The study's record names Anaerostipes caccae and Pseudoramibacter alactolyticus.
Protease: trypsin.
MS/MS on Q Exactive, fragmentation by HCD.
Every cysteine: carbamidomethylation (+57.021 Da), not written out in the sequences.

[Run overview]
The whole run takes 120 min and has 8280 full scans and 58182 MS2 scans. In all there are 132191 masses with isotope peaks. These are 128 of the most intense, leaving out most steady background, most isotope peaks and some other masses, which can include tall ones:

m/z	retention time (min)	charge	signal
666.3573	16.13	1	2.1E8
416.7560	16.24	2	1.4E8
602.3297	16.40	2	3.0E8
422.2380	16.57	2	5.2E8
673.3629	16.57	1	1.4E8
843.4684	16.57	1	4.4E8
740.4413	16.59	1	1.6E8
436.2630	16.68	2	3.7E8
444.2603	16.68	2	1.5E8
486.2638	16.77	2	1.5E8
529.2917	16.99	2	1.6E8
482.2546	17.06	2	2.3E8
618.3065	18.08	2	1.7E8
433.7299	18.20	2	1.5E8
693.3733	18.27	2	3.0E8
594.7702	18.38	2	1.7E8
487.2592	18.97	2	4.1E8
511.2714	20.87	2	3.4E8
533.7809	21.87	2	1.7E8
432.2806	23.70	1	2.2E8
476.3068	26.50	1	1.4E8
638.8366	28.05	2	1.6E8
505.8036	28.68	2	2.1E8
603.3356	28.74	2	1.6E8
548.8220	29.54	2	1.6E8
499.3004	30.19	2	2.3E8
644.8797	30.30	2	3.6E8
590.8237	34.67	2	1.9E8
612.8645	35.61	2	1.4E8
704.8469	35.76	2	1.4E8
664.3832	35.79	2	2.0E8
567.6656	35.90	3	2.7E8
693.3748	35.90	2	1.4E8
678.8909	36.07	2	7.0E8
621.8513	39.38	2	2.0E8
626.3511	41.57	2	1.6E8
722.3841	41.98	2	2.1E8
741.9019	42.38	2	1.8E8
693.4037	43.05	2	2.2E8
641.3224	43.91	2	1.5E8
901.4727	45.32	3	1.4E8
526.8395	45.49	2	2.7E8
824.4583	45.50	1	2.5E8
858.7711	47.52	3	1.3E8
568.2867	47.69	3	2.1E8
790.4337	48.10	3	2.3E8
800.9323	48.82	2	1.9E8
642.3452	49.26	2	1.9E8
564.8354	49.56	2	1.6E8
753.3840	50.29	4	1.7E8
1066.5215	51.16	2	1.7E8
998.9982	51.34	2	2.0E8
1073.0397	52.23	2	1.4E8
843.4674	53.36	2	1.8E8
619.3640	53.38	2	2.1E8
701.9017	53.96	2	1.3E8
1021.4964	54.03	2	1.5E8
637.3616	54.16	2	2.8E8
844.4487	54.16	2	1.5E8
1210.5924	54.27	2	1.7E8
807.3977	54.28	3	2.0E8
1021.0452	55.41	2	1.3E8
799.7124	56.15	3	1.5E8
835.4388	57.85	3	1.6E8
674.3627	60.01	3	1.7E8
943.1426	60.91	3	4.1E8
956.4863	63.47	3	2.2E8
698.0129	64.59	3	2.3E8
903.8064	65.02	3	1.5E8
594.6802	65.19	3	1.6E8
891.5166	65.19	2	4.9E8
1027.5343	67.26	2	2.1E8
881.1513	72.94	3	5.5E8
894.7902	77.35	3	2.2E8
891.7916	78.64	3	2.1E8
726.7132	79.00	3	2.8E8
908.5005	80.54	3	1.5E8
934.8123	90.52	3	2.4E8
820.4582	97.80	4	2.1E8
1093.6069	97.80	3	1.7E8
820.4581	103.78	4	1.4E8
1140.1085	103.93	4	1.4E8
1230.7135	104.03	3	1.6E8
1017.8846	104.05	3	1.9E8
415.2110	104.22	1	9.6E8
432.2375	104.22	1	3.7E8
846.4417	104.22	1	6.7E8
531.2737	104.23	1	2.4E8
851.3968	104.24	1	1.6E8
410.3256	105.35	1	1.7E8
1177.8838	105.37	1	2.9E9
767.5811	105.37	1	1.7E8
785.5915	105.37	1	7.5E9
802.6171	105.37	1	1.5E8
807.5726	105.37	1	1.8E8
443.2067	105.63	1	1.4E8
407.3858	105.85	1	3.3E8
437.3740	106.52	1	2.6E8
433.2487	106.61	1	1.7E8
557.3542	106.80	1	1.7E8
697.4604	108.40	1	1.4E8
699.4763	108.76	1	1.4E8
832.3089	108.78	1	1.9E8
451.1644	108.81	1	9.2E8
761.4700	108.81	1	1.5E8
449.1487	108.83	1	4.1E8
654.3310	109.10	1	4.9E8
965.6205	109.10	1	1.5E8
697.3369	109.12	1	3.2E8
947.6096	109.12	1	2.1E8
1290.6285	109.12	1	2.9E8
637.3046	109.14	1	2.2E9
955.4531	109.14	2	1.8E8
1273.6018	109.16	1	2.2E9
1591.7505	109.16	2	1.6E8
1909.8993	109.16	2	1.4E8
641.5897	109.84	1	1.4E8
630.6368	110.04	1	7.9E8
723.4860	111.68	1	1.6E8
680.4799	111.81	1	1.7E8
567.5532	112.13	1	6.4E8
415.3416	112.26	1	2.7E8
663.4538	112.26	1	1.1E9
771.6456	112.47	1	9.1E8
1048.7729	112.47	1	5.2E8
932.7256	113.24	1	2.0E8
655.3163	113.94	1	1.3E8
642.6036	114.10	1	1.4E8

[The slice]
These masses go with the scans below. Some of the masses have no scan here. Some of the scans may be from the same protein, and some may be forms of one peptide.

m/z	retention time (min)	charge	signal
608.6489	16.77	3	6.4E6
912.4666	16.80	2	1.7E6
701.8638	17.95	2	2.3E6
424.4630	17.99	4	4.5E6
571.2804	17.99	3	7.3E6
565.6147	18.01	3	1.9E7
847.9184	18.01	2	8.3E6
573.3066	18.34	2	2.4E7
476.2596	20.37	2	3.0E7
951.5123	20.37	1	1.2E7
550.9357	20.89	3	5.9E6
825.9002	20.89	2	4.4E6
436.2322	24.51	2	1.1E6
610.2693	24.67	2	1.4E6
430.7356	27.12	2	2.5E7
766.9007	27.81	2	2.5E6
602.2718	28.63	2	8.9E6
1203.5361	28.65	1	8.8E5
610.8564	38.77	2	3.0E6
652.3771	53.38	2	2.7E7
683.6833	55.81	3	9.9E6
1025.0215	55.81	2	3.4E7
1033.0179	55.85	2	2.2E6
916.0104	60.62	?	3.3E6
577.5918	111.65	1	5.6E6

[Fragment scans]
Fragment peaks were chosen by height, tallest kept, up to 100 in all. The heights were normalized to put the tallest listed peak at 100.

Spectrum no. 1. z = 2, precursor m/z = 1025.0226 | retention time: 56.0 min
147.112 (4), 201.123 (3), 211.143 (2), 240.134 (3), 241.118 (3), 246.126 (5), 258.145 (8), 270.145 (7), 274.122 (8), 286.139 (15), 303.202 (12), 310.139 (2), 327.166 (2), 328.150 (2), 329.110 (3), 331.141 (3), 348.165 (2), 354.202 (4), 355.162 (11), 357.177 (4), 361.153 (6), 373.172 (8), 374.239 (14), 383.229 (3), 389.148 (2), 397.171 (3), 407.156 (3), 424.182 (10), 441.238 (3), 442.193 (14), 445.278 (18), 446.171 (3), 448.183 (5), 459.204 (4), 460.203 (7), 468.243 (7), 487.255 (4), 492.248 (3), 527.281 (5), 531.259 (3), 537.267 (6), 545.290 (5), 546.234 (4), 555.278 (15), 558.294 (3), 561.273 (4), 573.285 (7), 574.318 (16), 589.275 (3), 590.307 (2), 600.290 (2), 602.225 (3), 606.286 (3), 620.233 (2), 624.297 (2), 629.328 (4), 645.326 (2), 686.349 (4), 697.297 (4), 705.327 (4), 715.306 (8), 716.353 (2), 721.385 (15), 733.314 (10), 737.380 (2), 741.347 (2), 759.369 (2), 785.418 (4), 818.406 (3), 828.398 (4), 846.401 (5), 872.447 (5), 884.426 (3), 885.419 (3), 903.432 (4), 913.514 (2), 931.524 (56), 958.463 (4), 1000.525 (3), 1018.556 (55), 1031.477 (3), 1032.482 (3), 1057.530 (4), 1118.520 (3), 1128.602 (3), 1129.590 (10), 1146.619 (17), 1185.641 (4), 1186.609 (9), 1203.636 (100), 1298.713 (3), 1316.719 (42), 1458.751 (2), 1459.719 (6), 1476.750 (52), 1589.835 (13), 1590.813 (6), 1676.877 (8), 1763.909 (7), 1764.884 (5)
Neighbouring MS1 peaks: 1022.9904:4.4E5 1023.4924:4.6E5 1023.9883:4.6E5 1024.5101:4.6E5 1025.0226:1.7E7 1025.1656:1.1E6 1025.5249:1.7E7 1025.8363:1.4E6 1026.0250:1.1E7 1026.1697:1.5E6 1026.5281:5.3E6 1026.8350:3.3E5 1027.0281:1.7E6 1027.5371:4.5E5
Sequence: DGISSLCLGQSPLFEAAGVK
Probability: 0.99
From: LUD domain-containing protein (HMP0721_2472, E6MKD6)
What each peak is: 1203.636 (y12); 931.524 (y9); 1018.556 (y10); 1476.750 (y14); 1316.719 (y13); 445.278 (y5); 1146.619 (y11); 574.318 (y6); 286.139 (b3); 721.385 (y7); 555.278 (b6-H2O); 442.193 (b5-H2O); 374.239 (y4); 1589.835 (y15); 303.202 (y3); 355.162 (b4-H2O); 733.314 (b7); 1129.590 (y11-NH3); 1186.609 (y12-NH3); 274.122 (internal-LC); 373.172 (b4); 1676.877 (y16); 715.306 (b7-H2O); 258.145 (a3); 1763.909 (y17); 573.285 (b6); 460.203 (b5); 361.153 (internal-SLC); 1459.719 (y14-NH3); 545.290 (a6); 448.183 (internal-SSLC); 846.401 (b8); 246.126 (internal-LC-CO); 147.112 (y1); 903.432 (b9); 487.255 (internal-PLFE); 459.204 (internal-CLGQ); 828.398 (b8-H2O); 705.327 (a7); 629.328 (internal-PLFEAA); 885.419 (b9-H2O); 818.406 (a8); 201.123 (internal-IS); 1032.482 (b10+i); 558.294 (internal-PLFEA); 1118.520 (b11); 1128.602 (y11-H2O); 331.141 (internal-CLG); 1031.477 (b10); 1298.713 (y13-H2O); 913.514 (y9-H2O); 211.143 (internal-PL); 1458.751 (y14-H2O)

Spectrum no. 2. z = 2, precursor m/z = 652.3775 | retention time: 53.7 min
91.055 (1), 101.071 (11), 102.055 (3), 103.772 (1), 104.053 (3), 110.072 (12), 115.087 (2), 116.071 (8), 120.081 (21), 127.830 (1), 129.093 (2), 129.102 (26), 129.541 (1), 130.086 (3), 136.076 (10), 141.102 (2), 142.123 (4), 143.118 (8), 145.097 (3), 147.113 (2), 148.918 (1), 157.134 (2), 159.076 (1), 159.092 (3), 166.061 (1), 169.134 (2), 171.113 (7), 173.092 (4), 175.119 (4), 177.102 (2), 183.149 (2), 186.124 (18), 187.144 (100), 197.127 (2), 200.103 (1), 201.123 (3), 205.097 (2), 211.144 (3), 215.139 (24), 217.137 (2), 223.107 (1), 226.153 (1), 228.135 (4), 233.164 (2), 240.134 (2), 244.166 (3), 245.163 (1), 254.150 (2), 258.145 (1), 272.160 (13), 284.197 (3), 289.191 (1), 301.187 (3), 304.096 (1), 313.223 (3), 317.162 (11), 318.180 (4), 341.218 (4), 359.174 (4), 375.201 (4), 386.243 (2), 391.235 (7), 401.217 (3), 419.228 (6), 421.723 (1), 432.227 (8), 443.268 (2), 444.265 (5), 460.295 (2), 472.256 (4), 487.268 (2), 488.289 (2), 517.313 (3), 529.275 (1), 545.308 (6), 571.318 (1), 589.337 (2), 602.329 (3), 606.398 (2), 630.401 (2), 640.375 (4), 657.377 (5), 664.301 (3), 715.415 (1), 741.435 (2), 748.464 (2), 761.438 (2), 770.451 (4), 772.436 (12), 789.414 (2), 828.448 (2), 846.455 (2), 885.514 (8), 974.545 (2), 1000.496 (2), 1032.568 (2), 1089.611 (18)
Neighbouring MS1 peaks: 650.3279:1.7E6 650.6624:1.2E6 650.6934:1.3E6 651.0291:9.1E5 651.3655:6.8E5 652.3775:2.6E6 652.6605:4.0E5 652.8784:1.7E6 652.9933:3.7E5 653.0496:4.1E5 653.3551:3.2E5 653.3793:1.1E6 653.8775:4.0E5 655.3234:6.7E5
Sequence: no confident match

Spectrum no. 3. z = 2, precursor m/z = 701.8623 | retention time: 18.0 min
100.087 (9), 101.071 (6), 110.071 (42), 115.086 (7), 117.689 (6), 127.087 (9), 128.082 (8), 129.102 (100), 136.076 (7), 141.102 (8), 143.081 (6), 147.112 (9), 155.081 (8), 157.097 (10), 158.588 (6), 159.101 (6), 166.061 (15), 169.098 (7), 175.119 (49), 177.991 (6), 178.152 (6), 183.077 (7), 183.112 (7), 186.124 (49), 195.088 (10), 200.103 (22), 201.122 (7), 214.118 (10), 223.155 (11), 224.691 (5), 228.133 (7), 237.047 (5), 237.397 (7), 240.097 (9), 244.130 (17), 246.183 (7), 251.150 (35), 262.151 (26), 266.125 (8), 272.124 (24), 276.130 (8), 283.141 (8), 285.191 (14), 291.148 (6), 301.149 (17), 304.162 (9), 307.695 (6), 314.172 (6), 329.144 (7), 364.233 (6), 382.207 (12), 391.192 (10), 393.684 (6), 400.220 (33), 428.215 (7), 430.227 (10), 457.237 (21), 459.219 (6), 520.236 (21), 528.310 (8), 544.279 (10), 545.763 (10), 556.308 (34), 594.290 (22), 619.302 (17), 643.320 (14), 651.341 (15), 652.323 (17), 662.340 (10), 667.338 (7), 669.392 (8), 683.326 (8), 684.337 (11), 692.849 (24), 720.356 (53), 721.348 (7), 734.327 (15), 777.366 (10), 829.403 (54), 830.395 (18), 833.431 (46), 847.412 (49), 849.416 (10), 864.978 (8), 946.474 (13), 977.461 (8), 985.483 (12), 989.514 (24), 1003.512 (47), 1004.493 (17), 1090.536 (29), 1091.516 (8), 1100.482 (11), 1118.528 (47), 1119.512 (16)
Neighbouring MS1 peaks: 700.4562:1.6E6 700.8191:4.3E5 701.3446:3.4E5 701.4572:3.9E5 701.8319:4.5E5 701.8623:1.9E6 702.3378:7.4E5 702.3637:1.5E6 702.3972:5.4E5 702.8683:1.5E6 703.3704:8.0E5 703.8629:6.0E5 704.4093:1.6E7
Sequence: not identified

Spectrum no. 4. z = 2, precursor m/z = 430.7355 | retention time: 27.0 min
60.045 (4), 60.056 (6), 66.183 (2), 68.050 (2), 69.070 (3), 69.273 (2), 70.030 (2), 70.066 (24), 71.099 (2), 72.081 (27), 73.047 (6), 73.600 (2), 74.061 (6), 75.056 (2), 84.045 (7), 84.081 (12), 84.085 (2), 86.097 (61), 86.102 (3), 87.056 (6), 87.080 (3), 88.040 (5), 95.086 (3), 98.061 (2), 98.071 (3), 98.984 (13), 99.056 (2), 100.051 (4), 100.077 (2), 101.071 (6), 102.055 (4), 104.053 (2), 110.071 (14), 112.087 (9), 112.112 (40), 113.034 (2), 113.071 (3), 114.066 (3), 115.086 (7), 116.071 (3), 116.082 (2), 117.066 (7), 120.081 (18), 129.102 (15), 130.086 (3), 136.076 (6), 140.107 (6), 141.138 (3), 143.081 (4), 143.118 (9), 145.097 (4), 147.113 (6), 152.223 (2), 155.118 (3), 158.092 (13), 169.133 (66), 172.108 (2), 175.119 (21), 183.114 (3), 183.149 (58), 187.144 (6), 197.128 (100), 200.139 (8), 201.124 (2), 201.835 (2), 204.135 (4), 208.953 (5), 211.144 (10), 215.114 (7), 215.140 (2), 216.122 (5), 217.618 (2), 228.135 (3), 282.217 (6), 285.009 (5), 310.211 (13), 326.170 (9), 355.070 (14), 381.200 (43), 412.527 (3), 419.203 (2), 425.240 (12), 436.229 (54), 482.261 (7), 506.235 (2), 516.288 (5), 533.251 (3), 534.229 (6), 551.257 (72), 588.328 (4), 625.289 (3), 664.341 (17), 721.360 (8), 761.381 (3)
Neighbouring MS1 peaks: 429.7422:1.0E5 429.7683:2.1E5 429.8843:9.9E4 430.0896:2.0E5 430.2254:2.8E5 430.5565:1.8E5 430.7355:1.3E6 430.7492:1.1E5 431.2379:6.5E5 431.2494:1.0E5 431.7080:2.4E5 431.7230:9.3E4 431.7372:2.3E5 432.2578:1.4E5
Sequence: not identified

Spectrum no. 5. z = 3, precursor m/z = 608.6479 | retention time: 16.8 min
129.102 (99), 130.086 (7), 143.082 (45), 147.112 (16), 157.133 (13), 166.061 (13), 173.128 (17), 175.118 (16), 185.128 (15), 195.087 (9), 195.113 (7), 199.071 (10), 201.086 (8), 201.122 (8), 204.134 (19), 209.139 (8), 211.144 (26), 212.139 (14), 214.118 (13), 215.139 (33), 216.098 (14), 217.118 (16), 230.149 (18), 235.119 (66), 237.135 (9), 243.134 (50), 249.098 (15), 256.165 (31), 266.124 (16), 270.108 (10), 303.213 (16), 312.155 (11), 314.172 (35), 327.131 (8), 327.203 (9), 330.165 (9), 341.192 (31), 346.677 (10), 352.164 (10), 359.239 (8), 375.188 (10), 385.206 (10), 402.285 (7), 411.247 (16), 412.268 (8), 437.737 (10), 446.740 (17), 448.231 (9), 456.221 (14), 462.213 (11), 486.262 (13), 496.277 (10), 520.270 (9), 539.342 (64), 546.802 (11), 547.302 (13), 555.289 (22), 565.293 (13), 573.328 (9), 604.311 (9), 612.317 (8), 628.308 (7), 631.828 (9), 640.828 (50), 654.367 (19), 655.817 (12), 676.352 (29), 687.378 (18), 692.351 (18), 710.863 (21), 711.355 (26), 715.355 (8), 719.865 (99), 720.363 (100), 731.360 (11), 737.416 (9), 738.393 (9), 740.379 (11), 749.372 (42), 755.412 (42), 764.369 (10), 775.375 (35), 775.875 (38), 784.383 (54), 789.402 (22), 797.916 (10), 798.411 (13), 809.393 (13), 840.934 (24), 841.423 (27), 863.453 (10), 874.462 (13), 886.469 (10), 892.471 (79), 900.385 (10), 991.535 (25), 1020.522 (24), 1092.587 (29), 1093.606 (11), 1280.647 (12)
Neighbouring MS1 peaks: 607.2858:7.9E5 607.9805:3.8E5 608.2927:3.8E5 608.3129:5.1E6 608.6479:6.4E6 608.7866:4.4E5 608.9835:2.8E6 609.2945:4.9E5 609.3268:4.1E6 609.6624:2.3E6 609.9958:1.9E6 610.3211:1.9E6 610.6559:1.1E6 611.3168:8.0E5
Sequence: AALESAGMTVHTDHVRK as its M+1 isotope
Probability: 0.99
From: LUD domain-containing protein (HMP0721_2472, E6MKD6)
What each peak is: 720.363 (y13^2+i); 129.102 (y1-H2O); 719.865 (y13^2); 892.471 (y7); 539.342 (y4); 784.383 (y14^2); 640.828 (y11^2); 243.134 (internal-LE); 143.082 (b2); 755.412 (y6); 775.875 (y14-NH3^2); 775.375 (y14-H2O^2); 314.172 (internal-ALE); 215.139 (internal-LE-CO); 256.165 (b3); 1092.587 (y9); 676.352 (y12^2); 711.355 (y13-NH3^2); 991.535 (y8); 840.934 (y15^2); 710.863 (y13-H2O^2); 654.367 (y5); 446.740 (y7^2); 173.128 (internal-TV-CO); 147.112 (y1); 303.213 (y2); 185.128 (internal-AL); 216.098 (internal-SAG); 157.133 (internal-AL-CO); 547.302 (y9^2+i); 874.462 (y7-H2O); 1280.647 (y11); 546.802 (y9^2); 312.155 (internal-LES-H2O); 352.164 (internal-DHV); 385.206 (b4); 437.737 (y7-H2O^2); 496.277 (y8^2); 330.165 (internal-LES); 237.135 (internal-VH); 737.416 (y6-H2O); 631.828 (y11-H2O^2); 738.393 (y6-NH3); 612.317 (y10^2); 201.122 (internal-TV); 209.139 (internal-VH-CO); 130.086 (y1-NH3); 402.285 (y3)

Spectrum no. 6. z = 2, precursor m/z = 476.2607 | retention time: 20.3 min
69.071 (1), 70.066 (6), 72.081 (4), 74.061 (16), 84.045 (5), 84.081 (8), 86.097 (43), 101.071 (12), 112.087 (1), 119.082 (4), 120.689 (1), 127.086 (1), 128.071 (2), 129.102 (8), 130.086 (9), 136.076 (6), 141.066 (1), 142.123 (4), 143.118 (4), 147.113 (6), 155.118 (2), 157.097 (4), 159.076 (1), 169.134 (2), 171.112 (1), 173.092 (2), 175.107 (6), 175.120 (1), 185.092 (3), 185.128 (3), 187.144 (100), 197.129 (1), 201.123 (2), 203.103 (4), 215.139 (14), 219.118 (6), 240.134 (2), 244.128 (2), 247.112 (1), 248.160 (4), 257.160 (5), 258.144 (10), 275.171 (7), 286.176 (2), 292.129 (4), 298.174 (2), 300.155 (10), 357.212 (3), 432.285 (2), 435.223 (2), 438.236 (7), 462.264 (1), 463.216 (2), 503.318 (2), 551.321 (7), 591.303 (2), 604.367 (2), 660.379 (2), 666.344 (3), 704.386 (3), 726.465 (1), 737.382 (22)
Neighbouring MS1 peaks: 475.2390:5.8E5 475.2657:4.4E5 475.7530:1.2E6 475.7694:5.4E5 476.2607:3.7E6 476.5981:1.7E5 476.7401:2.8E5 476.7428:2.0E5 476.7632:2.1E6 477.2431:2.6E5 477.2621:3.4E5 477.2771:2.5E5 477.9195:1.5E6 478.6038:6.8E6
Sequence: TIADIYQK
Probability: 0.99
From: LUD domain-containing protein (HMP0721_2472, E6MKD6)
What each peak is: 187.144 (a2); 86.097 (immonium L/I); 737.382 (y6); 74.061 (a1); 215.139 (b2); 101.071 (immonium Q); 300.155 (internal-IAD); 258.144 (y2-NH3); 130.086 (y1-NH3); 129.102 (y1-H2O); 84.081 (immonium K-NH3); 551.321 (y4); 275.171 (y2); 438.236 (y3); 147.113 (y1); 136.076 (immonium Y); 257.160 (y2-H2O); 84.045 (immonium Q-NH3); 292.129 (internal-YQ); 185.128 (internal-IA); 666.344 (y5); 286.176 (b3); 463.216 (internal-ADIY); 197.129 (b2-H2O)

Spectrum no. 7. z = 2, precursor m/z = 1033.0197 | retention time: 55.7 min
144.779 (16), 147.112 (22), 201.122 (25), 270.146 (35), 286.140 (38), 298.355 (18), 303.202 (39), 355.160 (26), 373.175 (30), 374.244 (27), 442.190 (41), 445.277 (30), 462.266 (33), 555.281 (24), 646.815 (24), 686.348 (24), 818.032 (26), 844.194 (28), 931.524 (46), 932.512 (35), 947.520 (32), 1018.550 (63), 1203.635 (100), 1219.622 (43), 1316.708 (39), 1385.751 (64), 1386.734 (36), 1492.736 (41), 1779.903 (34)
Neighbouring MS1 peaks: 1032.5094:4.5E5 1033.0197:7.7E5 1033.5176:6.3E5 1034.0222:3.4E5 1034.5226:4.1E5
Sequence: no reliable match

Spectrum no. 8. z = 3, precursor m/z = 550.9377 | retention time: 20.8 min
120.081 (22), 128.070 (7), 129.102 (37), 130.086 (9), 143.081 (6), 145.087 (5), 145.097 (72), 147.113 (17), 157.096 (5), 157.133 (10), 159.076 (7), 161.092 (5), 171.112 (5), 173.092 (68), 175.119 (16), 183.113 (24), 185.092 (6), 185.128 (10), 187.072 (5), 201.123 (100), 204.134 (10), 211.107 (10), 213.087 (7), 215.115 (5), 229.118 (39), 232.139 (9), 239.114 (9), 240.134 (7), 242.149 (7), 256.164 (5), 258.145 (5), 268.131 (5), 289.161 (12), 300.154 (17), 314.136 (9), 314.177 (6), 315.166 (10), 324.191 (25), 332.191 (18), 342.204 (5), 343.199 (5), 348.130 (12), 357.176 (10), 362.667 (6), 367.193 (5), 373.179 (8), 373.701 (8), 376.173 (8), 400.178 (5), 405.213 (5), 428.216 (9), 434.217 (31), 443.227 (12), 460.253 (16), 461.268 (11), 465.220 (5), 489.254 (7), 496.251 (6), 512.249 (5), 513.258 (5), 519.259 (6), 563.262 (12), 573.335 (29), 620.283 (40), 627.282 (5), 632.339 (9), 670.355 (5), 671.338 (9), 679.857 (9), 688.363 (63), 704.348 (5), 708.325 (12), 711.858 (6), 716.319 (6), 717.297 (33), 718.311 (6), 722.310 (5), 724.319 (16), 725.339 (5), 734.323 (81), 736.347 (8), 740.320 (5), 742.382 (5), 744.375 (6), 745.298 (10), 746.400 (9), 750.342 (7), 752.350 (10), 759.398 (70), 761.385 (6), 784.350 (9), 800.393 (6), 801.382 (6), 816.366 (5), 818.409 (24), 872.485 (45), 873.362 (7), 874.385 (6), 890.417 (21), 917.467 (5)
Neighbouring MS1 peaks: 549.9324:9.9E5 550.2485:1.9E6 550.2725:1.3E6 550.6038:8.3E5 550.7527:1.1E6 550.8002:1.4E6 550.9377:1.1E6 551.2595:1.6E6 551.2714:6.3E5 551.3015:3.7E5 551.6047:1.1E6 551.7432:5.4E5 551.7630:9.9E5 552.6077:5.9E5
Sequence: FKENLEGVNGECVR
Probability: 0.99
From: LUD domain-containing protein (HMP0721_2472, E6MKD6)
What each peak is: 734.323 (y6); 620.283 (y5); 717.297 (y6-NH3); 434.217 (y3); 818.409 (b7); 120.081 (immonium F); 890.417 (y8); 300.154 (internal-LEG); 175.119 (y1); 563.262 (y4); 357.176 (internal-ENL); 632.339 (b5); 761.385 (b6); 800.393 (b7-H2O); 716.319 (y6-H2O); 801.382 (b7-NH3); 519.259 (b4); 405.213 (b3); 917.467 (b8); 816.366 (y7-NH3)

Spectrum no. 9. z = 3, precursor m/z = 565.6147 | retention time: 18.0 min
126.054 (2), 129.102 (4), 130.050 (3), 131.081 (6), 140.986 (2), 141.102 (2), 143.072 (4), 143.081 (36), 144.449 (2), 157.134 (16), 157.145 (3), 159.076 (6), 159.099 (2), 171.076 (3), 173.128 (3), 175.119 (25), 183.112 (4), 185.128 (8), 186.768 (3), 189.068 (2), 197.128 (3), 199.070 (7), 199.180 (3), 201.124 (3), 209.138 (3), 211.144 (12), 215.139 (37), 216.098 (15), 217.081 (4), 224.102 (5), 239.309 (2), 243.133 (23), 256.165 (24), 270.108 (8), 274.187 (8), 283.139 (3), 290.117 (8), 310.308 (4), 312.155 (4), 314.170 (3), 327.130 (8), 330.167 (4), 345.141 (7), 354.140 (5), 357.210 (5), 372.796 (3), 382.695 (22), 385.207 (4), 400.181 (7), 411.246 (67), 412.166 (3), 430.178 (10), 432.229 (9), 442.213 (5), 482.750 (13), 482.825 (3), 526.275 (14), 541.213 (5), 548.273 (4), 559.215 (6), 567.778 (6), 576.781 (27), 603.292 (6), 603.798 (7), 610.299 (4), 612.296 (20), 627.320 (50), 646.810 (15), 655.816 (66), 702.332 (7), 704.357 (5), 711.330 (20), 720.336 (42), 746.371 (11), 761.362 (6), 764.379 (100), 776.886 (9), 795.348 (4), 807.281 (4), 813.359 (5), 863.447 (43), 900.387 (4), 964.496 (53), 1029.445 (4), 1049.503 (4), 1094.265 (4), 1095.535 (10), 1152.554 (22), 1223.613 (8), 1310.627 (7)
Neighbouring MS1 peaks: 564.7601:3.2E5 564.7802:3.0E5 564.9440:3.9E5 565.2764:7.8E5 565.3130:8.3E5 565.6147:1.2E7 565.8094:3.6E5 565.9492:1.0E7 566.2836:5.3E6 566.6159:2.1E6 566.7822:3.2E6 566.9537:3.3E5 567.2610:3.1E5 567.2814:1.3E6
Sequence: AALESAGMTVHTDHVR
Probability: 0.99
From: LUD domain-containing protein (HMP0721_2472, E6MKD6)
What each peak is: 764.379 (y6); 411.246 (y3); 655.816 (y12^2); 964.496 (y8); 627.320 (y5); 863.447 (y7); 720.336 (y13^2); 215.139 (internal-LE-CO); 143.081 (b2); 576.781 (y10^2); 175.119 (y1); 256.165 (b3); 243.133 (internal-LE); 382.695 (y6^2); 1152.554 (y10); 711.330 (b14^2); 612.296 (y11^2); 157.134 (internal-AL-CO); 646.810 (y12-H2O^2); 216.098 (internal-SAG); 526.275 (y4); 482.750 (y8^2); 746.371 (y6-H2O); 1095.535 (y9); 776.886 (y14^2); 432.229 (y7^2); 290.117 (internal-GMT); 274.187 (y2); 185.128 (internal-AL); 1310.627 (y12); 345.141 (internal-ESAG); 199.070 (internal-ES-H2O); 603.798 (y11-H2O^2+i); 567.778 (y10-H2O^2); 603.292 (y11-H2O^2); 131.081 (internal-SA-CO); 159.076 (internal-SA); 357.210 (a4); 354.140 (internal-HTD); 330.167 (internal-LES); 183.112 (internal-TV-H2O); 385.207 (b4); 217.081 (internal-ES); 610.299 (y5-NH3); 312.155 (internal-LES-H2O); 548.273 (y9^2); 173.128 (internal-TV-CO); 314.170 (internal-ALE); 201.124 (internal-TV); 189.068 (internal-GM)

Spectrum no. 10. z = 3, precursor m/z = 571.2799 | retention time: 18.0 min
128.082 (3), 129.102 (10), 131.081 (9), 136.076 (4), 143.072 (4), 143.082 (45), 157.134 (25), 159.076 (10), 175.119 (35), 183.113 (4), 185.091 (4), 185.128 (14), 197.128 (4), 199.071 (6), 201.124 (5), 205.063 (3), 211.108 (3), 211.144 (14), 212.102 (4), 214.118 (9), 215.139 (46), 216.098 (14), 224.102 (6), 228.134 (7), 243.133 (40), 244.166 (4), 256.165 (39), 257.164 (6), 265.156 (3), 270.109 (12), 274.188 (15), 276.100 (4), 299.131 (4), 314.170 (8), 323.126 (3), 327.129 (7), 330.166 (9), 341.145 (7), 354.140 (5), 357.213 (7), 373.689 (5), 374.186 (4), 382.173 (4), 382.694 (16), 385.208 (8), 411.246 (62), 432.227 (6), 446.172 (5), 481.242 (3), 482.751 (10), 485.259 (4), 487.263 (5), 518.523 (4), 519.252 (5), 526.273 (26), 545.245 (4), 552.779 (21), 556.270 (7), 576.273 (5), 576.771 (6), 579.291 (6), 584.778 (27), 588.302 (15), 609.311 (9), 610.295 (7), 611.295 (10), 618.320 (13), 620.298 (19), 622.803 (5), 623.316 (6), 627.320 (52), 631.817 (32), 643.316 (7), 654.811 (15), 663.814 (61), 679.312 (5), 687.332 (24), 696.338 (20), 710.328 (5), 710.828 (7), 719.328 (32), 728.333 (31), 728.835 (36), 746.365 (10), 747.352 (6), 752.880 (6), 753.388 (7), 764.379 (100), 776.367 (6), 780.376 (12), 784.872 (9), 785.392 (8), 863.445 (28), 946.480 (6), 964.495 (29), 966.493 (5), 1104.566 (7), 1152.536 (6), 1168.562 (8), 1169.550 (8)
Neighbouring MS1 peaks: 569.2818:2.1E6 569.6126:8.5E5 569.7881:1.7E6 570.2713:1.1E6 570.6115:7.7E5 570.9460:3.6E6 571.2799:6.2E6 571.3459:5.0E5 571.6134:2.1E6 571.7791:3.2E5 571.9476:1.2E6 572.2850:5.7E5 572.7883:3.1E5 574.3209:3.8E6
Sequence: AALESAGM[+15.9949]TVHTDHVR as its M+1 isotope
Probability: 0.99
From: LUD domain-containing protein (HMP0721_2472, E6MKD6)
What each peak is: 764.379 (y6); 411.246 (y3); 663.814 (y12^2); 627.320 (y5); 215.139 (internal-LE-CO); 143.082 (b2); 243.133 (internal-LE); 256.165 (b3); 728.835 (y13^2+i); 175.119 (y1); 631.817 (y12-CH4SO^2); 719.328 (b14^2); 728.333 (y13^2); 964.495 (y8); 863.445 (y7); 584.778 (y10^2); 526.273 (y4); 157.134 (internal-AL-CO); 552.779 (y10-CH4SO^2); 696.338 (y13-CH4SO^2); 620.298 (y11^2); 382.694 (y6^2); 274.188 (y2); 588.302 (y11-CH4SO^2); 654.811 (y12-H2O^2); 185.128 (internal-AL); 216.098 (internal-SAG); 159.076 (internal-SA); 482.751 (y8^2); 746.365 (y6-H2O); 611.295 (y11-H2O^2); 609.311 (y5-H2O); 784.872 (y14^2); 330.166 (internal-LES); 131.081 (internal-SA-CO); 314.170 (internal-ALE); 1168.562 (y10); 385.208 (b4); 357.213 (a4); 556.270 (y9^2); 610.295 (y5-NH3); 776.367 (y14-NH3^2); 747.352 (y6-NH3); 946.480 (y8-H2O); 432.227 (y7^2); 752.880 (y14-CH4SO^2); 373.689 (y6-H2O^2); 354.140 (internal-HTD); 201.124 (internal-TV); 183.113 (internal-TV-H2O); 276.100 (internal-AGM[+15.9949]); 205.063 (internal-GM[+15.9949])

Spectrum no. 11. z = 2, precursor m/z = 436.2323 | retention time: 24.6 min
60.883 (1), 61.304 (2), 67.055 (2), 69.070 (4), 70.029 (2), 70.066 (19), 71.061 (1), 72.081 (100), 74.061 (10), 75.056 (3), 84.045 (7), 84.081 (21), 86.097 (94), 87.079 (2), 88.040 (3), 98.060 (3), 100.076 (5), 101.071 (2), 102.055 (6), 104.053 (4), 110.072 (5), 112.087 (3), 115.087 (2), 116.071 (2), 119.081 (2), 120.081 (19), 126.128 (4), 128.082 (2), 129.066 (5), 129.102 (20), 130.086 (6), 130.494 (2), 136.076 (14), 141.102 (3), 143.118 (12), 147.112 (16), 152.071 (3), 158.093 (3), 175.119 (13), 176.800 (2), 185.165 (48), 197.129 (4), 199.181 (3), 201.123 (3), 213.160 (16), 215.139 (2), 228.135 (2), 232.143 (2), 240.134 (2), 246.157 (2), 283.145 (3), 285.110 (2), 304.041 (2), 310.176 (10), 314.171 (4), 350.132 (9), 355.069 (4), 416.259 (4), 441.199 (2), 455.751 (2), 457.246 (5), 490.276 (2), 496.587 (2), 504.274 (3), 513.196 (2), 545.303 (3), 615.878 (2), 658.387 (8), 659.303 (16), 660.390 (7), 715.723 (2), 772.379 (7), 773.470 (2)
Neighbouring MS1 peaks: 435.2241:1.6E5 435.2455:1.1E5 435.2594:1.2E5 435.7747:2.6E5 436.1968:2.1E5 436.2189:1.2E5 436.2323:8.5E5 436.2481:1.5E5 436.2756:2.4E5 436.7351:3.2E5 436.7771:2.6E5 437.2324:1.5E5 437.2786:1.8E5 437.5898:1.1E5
Sequence: VLSDFYK
Probability: 0.95
From: Cna protein B-type domain protein (HMP0721_0591, E6MF08)
What each peak is: 72.081 (immonium V); 86.097 (immonium L/I); 185.165 (a2); 84.081 (immonium K-NH3); 129.102 (y1-H2O); 120.081 (immonium F); 213.160 (b2); 147.112 (y1); 659.303 (y5); 136.076 (immonium Y); 310.176 (y2); 350.132 (internal-SDF); 772.379 (y6); 130.086 (y1-NH3); 457.246 (y3); 88.040 (immonium D); 201.123 (internal-LS); 513.196 (internal-SDFY)

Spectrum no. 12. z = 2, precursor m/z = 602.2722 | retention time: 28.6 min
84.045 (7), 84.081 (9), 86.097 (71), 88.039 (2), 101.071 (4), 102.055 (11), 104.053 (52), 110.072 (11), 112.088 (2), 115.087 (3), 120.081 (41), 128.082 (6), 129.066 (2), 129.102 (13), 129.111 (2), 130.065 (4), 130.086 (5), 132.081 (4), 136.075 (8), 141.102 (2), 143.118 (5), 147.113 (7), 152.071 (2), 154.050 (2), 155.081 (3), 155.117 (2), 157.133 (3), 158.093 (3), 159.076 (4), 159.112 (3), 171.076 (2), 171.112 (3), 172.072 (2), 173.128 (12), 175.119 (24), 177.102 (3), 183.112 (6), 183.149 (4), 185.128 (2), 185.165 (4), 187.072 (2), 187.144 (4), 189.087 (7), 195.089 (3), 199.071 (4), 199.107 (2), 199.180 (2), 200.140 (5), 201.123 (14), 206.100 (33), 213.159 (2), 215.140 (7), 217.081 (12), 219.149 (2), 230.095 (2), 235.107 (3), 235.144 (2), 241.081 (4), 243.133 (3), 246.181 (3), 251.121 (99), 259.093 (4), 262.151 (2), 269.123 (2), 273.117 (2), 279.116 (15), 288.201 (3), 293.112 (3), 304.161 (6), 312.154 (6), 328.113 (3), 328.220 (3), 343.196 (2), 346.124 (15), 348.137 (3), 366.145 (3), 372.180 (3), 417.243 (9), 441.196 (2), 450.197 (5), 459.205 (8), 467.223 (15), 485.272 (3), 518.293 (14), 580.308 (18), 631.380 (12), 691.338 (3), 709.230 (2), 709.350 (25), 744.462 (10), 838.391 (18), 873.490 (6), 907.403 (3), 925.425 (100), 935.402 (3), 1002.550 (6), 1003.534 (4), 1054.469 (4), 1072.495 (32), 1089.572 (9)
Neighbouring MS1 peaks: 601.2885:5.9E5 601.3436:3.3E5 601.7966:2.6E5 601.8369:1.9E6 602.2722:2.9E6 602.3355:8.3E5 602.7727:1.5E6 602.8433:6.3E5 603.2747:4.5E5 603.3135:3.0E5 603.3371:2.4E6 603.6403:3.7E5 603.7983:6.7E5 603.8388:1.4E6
Sequence: MFSEELYER
Probability: 0.99
From: LUD domain-containing protein (HMP0721_2472, E6MKD6)
What each peak is: 925.425 (y7); 251.121 (a2); 86.097 (immonium L/I); 104.053 (immonium M); 120.081 (immonium F); 1072.495 (y8); 709.350 (y5); 175.119 (y1); 838.391 (y6); 580.308 (y4); 346.124 (internal-SEE); 279.116 (b2); 467.223 (y3); 217.081 (internal-SE); 102.055 (immonium E); 136.075 (immonium Y); 459.205 (internal-SEEL); 215.140 (internal-EL-CO); 189.087 (internal-SE-CO); 84.045 (immonium E-H2O); 304.161 (y2); 450.197 (y3-NH3); 259.093 (internal-EE); 199.071 (internal-SE-H2O); 241.081 (internal-EE-H2O); 235.107 (internal-FS); 691.338 (y5-H2O); 348.137 (b3-H2O); 293.112 (internal-YE); 328.113 (internal-SEE-H2O); 158.093 (y1-NH3); 243.133 (internal-EL); 366.145 (b3); 112.088 (immonium R-NH3)

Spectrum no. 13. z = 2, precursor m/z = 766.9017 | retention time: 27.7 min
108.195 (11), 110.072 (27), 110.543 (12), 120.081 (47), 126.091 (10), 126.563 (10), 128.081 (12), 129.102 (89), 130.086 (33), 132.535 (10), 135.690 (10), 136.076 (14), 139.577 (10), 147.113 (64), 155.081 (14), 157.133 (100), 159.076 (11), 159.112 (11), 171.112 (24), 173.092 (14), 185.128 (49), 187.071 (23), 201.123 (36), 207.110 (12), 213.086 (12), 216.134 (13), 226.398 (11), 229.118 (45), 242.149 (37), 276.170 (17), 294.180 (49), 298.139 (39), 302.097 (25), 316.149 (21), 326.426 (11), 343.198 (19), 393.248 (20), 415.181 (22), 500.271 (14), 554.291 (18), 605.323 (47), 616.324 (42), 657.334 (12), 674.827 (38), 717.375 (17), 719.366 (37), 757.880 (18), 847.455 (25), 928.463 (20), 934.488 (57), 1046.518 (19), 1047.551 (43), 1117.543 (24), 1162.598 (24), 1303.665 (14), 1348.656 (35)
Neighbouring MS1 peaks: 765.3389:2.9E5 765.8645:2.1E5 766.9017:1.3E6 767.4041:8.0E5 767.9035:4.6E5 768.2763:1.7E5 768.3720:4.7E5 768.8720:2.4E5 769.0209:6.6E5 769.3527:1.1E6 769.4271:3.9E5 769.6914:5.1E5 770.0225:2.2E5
Sequence: ALGEDISKNPDVFK
Probability: 0.99
From: Cna protein B-type domain protein (HMP0721_0591, E6MF08)
What each peak is: 157.133 (a2); 129.102 (y1-H2O); 147.113 (y1); 934.488 (y8); 294.180 (y2); 185.128 (b2); 605.323 (y5); 120.081 (immonium F); 229.118 (internal-DI); 298.139 (internal-DIS-H2O); 674.827 (y12^2); 242.149 (b3); 719.366 (y6); 201.123 (internal-IS); 1348.656 (y12); 130.086 (y1-NH3); 847.455 (y7); 302.097 (internal-GED); 1162.598 (y10); 171.112 (internal-LG); 187.071 (internal-GE); 415.181 (internal-LGED); 316.149 (internal-DIS); 393.248 (y3); 928.463 (b9); 757.880 (p-H2O^2); 276.170 (y2-H2O); 216.134 (internal-SK); 213.086 (internal-PD); 159.076 (internal-GE-CO)

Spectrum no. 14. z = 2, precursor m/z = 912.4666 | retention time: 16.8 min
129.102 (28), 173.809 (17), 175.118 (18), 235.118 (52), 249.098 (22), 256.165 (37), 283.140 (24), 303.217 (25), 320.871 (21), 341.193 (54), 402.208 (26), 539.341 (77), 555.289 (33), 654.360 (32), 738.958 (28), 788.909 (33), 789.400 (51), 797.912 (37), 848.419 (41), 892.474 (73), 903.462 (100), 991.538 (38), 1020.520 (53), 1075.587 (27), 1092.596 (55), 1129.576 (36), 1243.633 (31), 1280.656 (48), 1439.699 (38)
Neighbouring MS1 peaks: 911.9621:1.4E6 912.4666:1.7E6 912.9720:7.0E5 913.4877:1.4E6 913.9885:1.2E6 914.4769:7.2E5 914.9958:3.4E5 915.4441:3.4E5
Sequence: AALESAGMTVHTDHVRK as its M+1 isotope
Probability: 0.99
From: LUD domain-containing protein (HMP0721_2472, E6MKD6)
What each peak is: 903.462 (p-NH3^2); 539.341 (y4); 892.474 (y7); 1092.596 (y9); 1280.656 (y11); 991.538 (y8); 256.165 (b3); 654.360 (y5); 129.102 (y1-H2O); 303.217 (y2)

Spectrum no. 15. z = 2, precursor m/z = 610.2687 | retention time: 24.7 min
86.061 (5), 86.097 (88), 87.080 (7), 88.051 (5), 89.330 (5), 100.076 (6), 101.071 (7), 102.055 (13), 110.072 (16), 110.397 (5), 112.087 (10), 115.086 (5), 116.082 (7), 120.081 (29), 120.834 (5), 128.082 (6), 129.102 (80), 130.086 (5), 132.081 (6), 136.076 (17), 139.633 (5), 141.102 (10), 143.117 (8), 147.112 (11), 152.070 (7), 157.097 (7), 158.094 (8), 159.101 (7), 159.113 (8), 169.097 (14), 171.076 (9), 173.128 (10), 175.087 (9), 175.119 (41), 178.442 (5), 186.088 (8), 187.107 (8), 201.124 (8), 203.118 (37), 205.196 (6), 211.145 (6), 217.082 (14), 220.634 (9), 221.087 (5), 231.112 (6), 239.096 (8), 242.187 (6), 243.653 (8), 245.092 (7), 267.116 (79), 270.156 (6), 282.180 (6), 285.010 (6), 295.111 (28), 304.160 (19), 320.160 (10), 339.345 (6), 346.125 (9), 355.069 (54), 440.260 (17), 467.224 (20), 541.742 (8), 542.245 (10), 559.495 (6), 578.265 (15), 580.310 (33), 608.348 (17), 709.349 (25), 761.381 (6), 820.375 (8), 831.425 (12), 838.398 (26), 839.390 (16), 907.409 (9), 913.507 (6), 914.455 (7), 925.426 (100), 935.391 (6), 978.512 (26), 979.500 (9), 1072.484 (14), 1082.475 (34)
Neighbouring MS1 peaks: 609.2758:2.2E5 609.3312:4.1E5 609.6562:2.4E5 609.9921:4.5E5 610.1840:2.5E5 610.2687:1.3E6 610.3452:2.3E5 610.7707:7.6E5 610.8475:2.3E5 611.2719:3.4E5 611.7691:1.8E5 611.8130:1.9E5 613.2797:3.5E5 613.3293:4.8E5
Against scan 12, the neutral mass is about 15.99 Da heavier. The peaks in common include that scan's y1, y2, y3, y4, y5, y6 and y7. Moved by the same mass: that scan's b2 to 295.111.
Sequence: M[+15.9949]FSEELYER
Probability: 0.99
From: LUD domain-containing protein (HMP0721_2472, E6MKD6)
What each peak is: 925.426 (y7); 86.097 (immonium L/I); 267.116 (a2); 175.119 (y1); 580.310 (y4); 120.081 (immonium F); 295.111 (b2); 838.398 (y6); 709.349 (y5); 467.224 (y3); 304.160 (y2); 136.076 (immonium Y); 578.265 (p-CH4SO^2); 217.082 (internal-SE); 102.055 (immonium E); 112.087 (immonium R-NH3); 346.125 (internal-SEE); 907.409 (y7-H2O); 158.094 (y1-NH3); 231.112 (b2-CH4SO)

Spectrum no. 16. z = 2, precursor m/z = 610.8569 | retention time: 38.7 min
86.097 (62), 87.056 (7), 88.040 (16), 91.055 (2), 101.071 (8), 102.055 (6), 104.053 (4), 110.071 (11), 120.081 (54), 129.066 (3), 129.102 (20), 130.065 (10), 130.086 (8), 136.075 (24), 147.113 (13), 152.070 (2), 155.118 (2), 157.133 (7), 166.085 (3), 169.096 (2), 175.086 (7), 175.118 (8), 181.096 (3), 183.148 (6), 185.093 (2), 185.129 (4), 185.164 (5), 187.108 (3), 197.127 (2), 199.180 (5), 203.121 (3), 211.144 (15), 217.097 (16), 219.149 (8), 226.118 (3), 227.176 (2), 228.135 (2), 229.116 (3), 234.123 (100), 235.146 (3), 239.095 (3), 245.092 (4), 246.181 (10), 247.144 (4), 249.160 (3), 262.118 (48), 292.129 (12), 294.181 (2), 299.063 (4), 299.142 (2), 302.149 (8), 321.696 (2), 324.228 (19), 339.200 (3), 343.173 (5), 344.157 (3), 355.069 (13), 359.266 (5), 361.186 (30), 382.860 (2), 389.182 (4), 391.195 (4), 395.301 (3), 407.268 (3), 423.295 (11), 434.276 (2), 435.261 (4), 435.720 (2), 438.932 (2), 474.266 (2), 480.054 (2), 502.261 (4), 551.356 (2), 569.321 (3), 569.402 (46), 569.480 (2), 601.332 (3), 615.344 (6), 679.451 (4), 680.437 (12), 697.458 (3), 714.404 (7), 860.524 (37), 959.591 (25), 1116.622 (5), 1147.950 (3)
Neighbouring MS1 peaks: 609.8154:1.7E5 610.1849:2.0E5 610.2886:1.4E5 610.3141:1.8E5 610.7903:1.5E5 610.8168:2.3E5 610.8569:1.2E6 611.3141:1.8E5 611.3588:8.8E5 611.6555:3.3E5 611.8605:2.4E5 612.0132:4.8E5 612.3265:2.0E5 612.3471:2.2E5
Sequence: NFVYQPLIVK
Probability: 0.99
From: Cna protein B-type domain protein (HMP0721_0591, E6MF08)
What each peak is: 234.123 (a2); 86.097 (immonium L/I); 120.081 (immonium F); 262.118 (b2); 569.402 (y5); 860.524 (y7); 361.186 (b3); 959.591 (y8); 136.075 (immonium Y); 129.102 (y1-H2O); 324.228 (internal-PLI); 211.144 (internal-PL); 147.113 (y1); 292.129 (internal-YQ); 680.437 (y6-NH3); 423.295 (internal-PLIV); 246.181 (y2); 219.149 (internal-FV-CO); 130.086 (y1-NH3); 101.071 (immonium Q); 87.056 (a1); 183.148 (internal-PL-CO); 343.173 (b3-H2O); 359.266 (y3); 199.180 (internal-LI-CO); 391.195 (internal-VYQ); 389.182 (internal-YQP); 245.092 (b2-NH3); 247.144 (internal-FV); 344.157 (b3-NH3); 697.458 (y6); 339.200 (internal-QPL); 226.118 (internal-QP); 227.176 (internal-LI)

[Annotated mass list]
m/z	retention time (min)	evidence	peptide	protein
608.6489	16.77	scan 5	AALESAGMTVHTDHVRK as its M+1 isotope	LUD domain-containing protein (E6MKD6)
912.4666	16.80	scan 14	AALESAGMTVHTDHVRK as its M+1 isotope	LUD domain-containing protein (E6MKD6)
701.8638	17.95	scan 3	unlabelled	-
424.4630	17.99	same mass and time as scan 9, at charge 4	AALESAGMTVHTDHVR	LUD domain-containing protein (E6MKD6)
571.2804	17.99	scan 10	AALESAGM[+15.9949]TVHTDHVR as its M+1 isotope	LUD domain-containing protein (E6MKD6)
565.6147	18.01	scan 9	AALESAGMTVHTDHVR	LUD domain-containing protein (E6MKD6)
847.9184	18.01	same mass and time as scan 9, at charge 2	AALESAGMTVHTDHVR	LUD domain-containing protein (E6MKD6)
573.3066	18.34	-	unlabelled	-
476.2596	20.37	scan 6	TIADIYQK	LUD domain-containing protein (E6MKD6)
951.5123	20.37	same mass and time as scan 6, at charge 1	TIADIYQK	LUD domain-containing protein (E6MKD6)
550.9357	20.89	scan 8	FKENLEGVNGECVR	LUD domain-containing protein (E6MKD6)
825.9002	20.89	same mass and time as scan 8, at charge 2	FKENLEGVNGECVR	LUD domain-containing protein (E6MKD6)
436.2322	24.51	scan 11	VLSDFYK	Cna protein B-type domain protein (E6MF08)
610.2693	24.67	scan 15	M[+15.9949]FSEELYER	LUD domain-containing protein (E6MKD6)
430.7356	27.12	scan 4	unlabelled	-
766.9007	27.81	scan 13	ALGEDISKNPDVFK	Cna protein B-type domain protein (E6MF08)
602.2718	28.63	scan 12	MFSEELYER	LUD domain-containing protein (E6MKD6)
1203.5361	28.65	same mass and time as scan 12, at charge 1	MFSEELYER	LUD domain-containing protein (E6MKD6)
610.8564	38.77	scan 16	NFVYQPLIVK	Cna protein B-type domain protein (E6MF08)
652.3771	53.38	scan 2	unlabelled	-
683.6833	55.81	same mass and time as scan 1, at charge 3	DGISSLCLGQSPLFEAAGVK	LUD domain-containing protein (E6MKD6)
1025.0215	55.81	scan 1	DGISSLCLGQSPLFEAAGVK	LUD domain-containing protein (E6MKD6)
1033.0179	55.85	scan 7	unlabelled	-
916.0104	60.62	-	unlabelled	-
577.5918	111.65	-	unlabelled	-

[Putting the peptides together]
- Scans 1, 5, 6, 8, 9, 10, 12, 14 and 15: 6 peptides of LUD domain-containing protein (HMP0721_2472, E6MKD6). These scans cover residues 1-23 and 32-76 of its 181 residues.
- Scans 11, 13 and 16: 3 peptides of Cna protein B-type domain protein (HMP0721_0591, E6MF08). These scans cover residues 71-84, 113-119 and 230-239 of its 409 residues.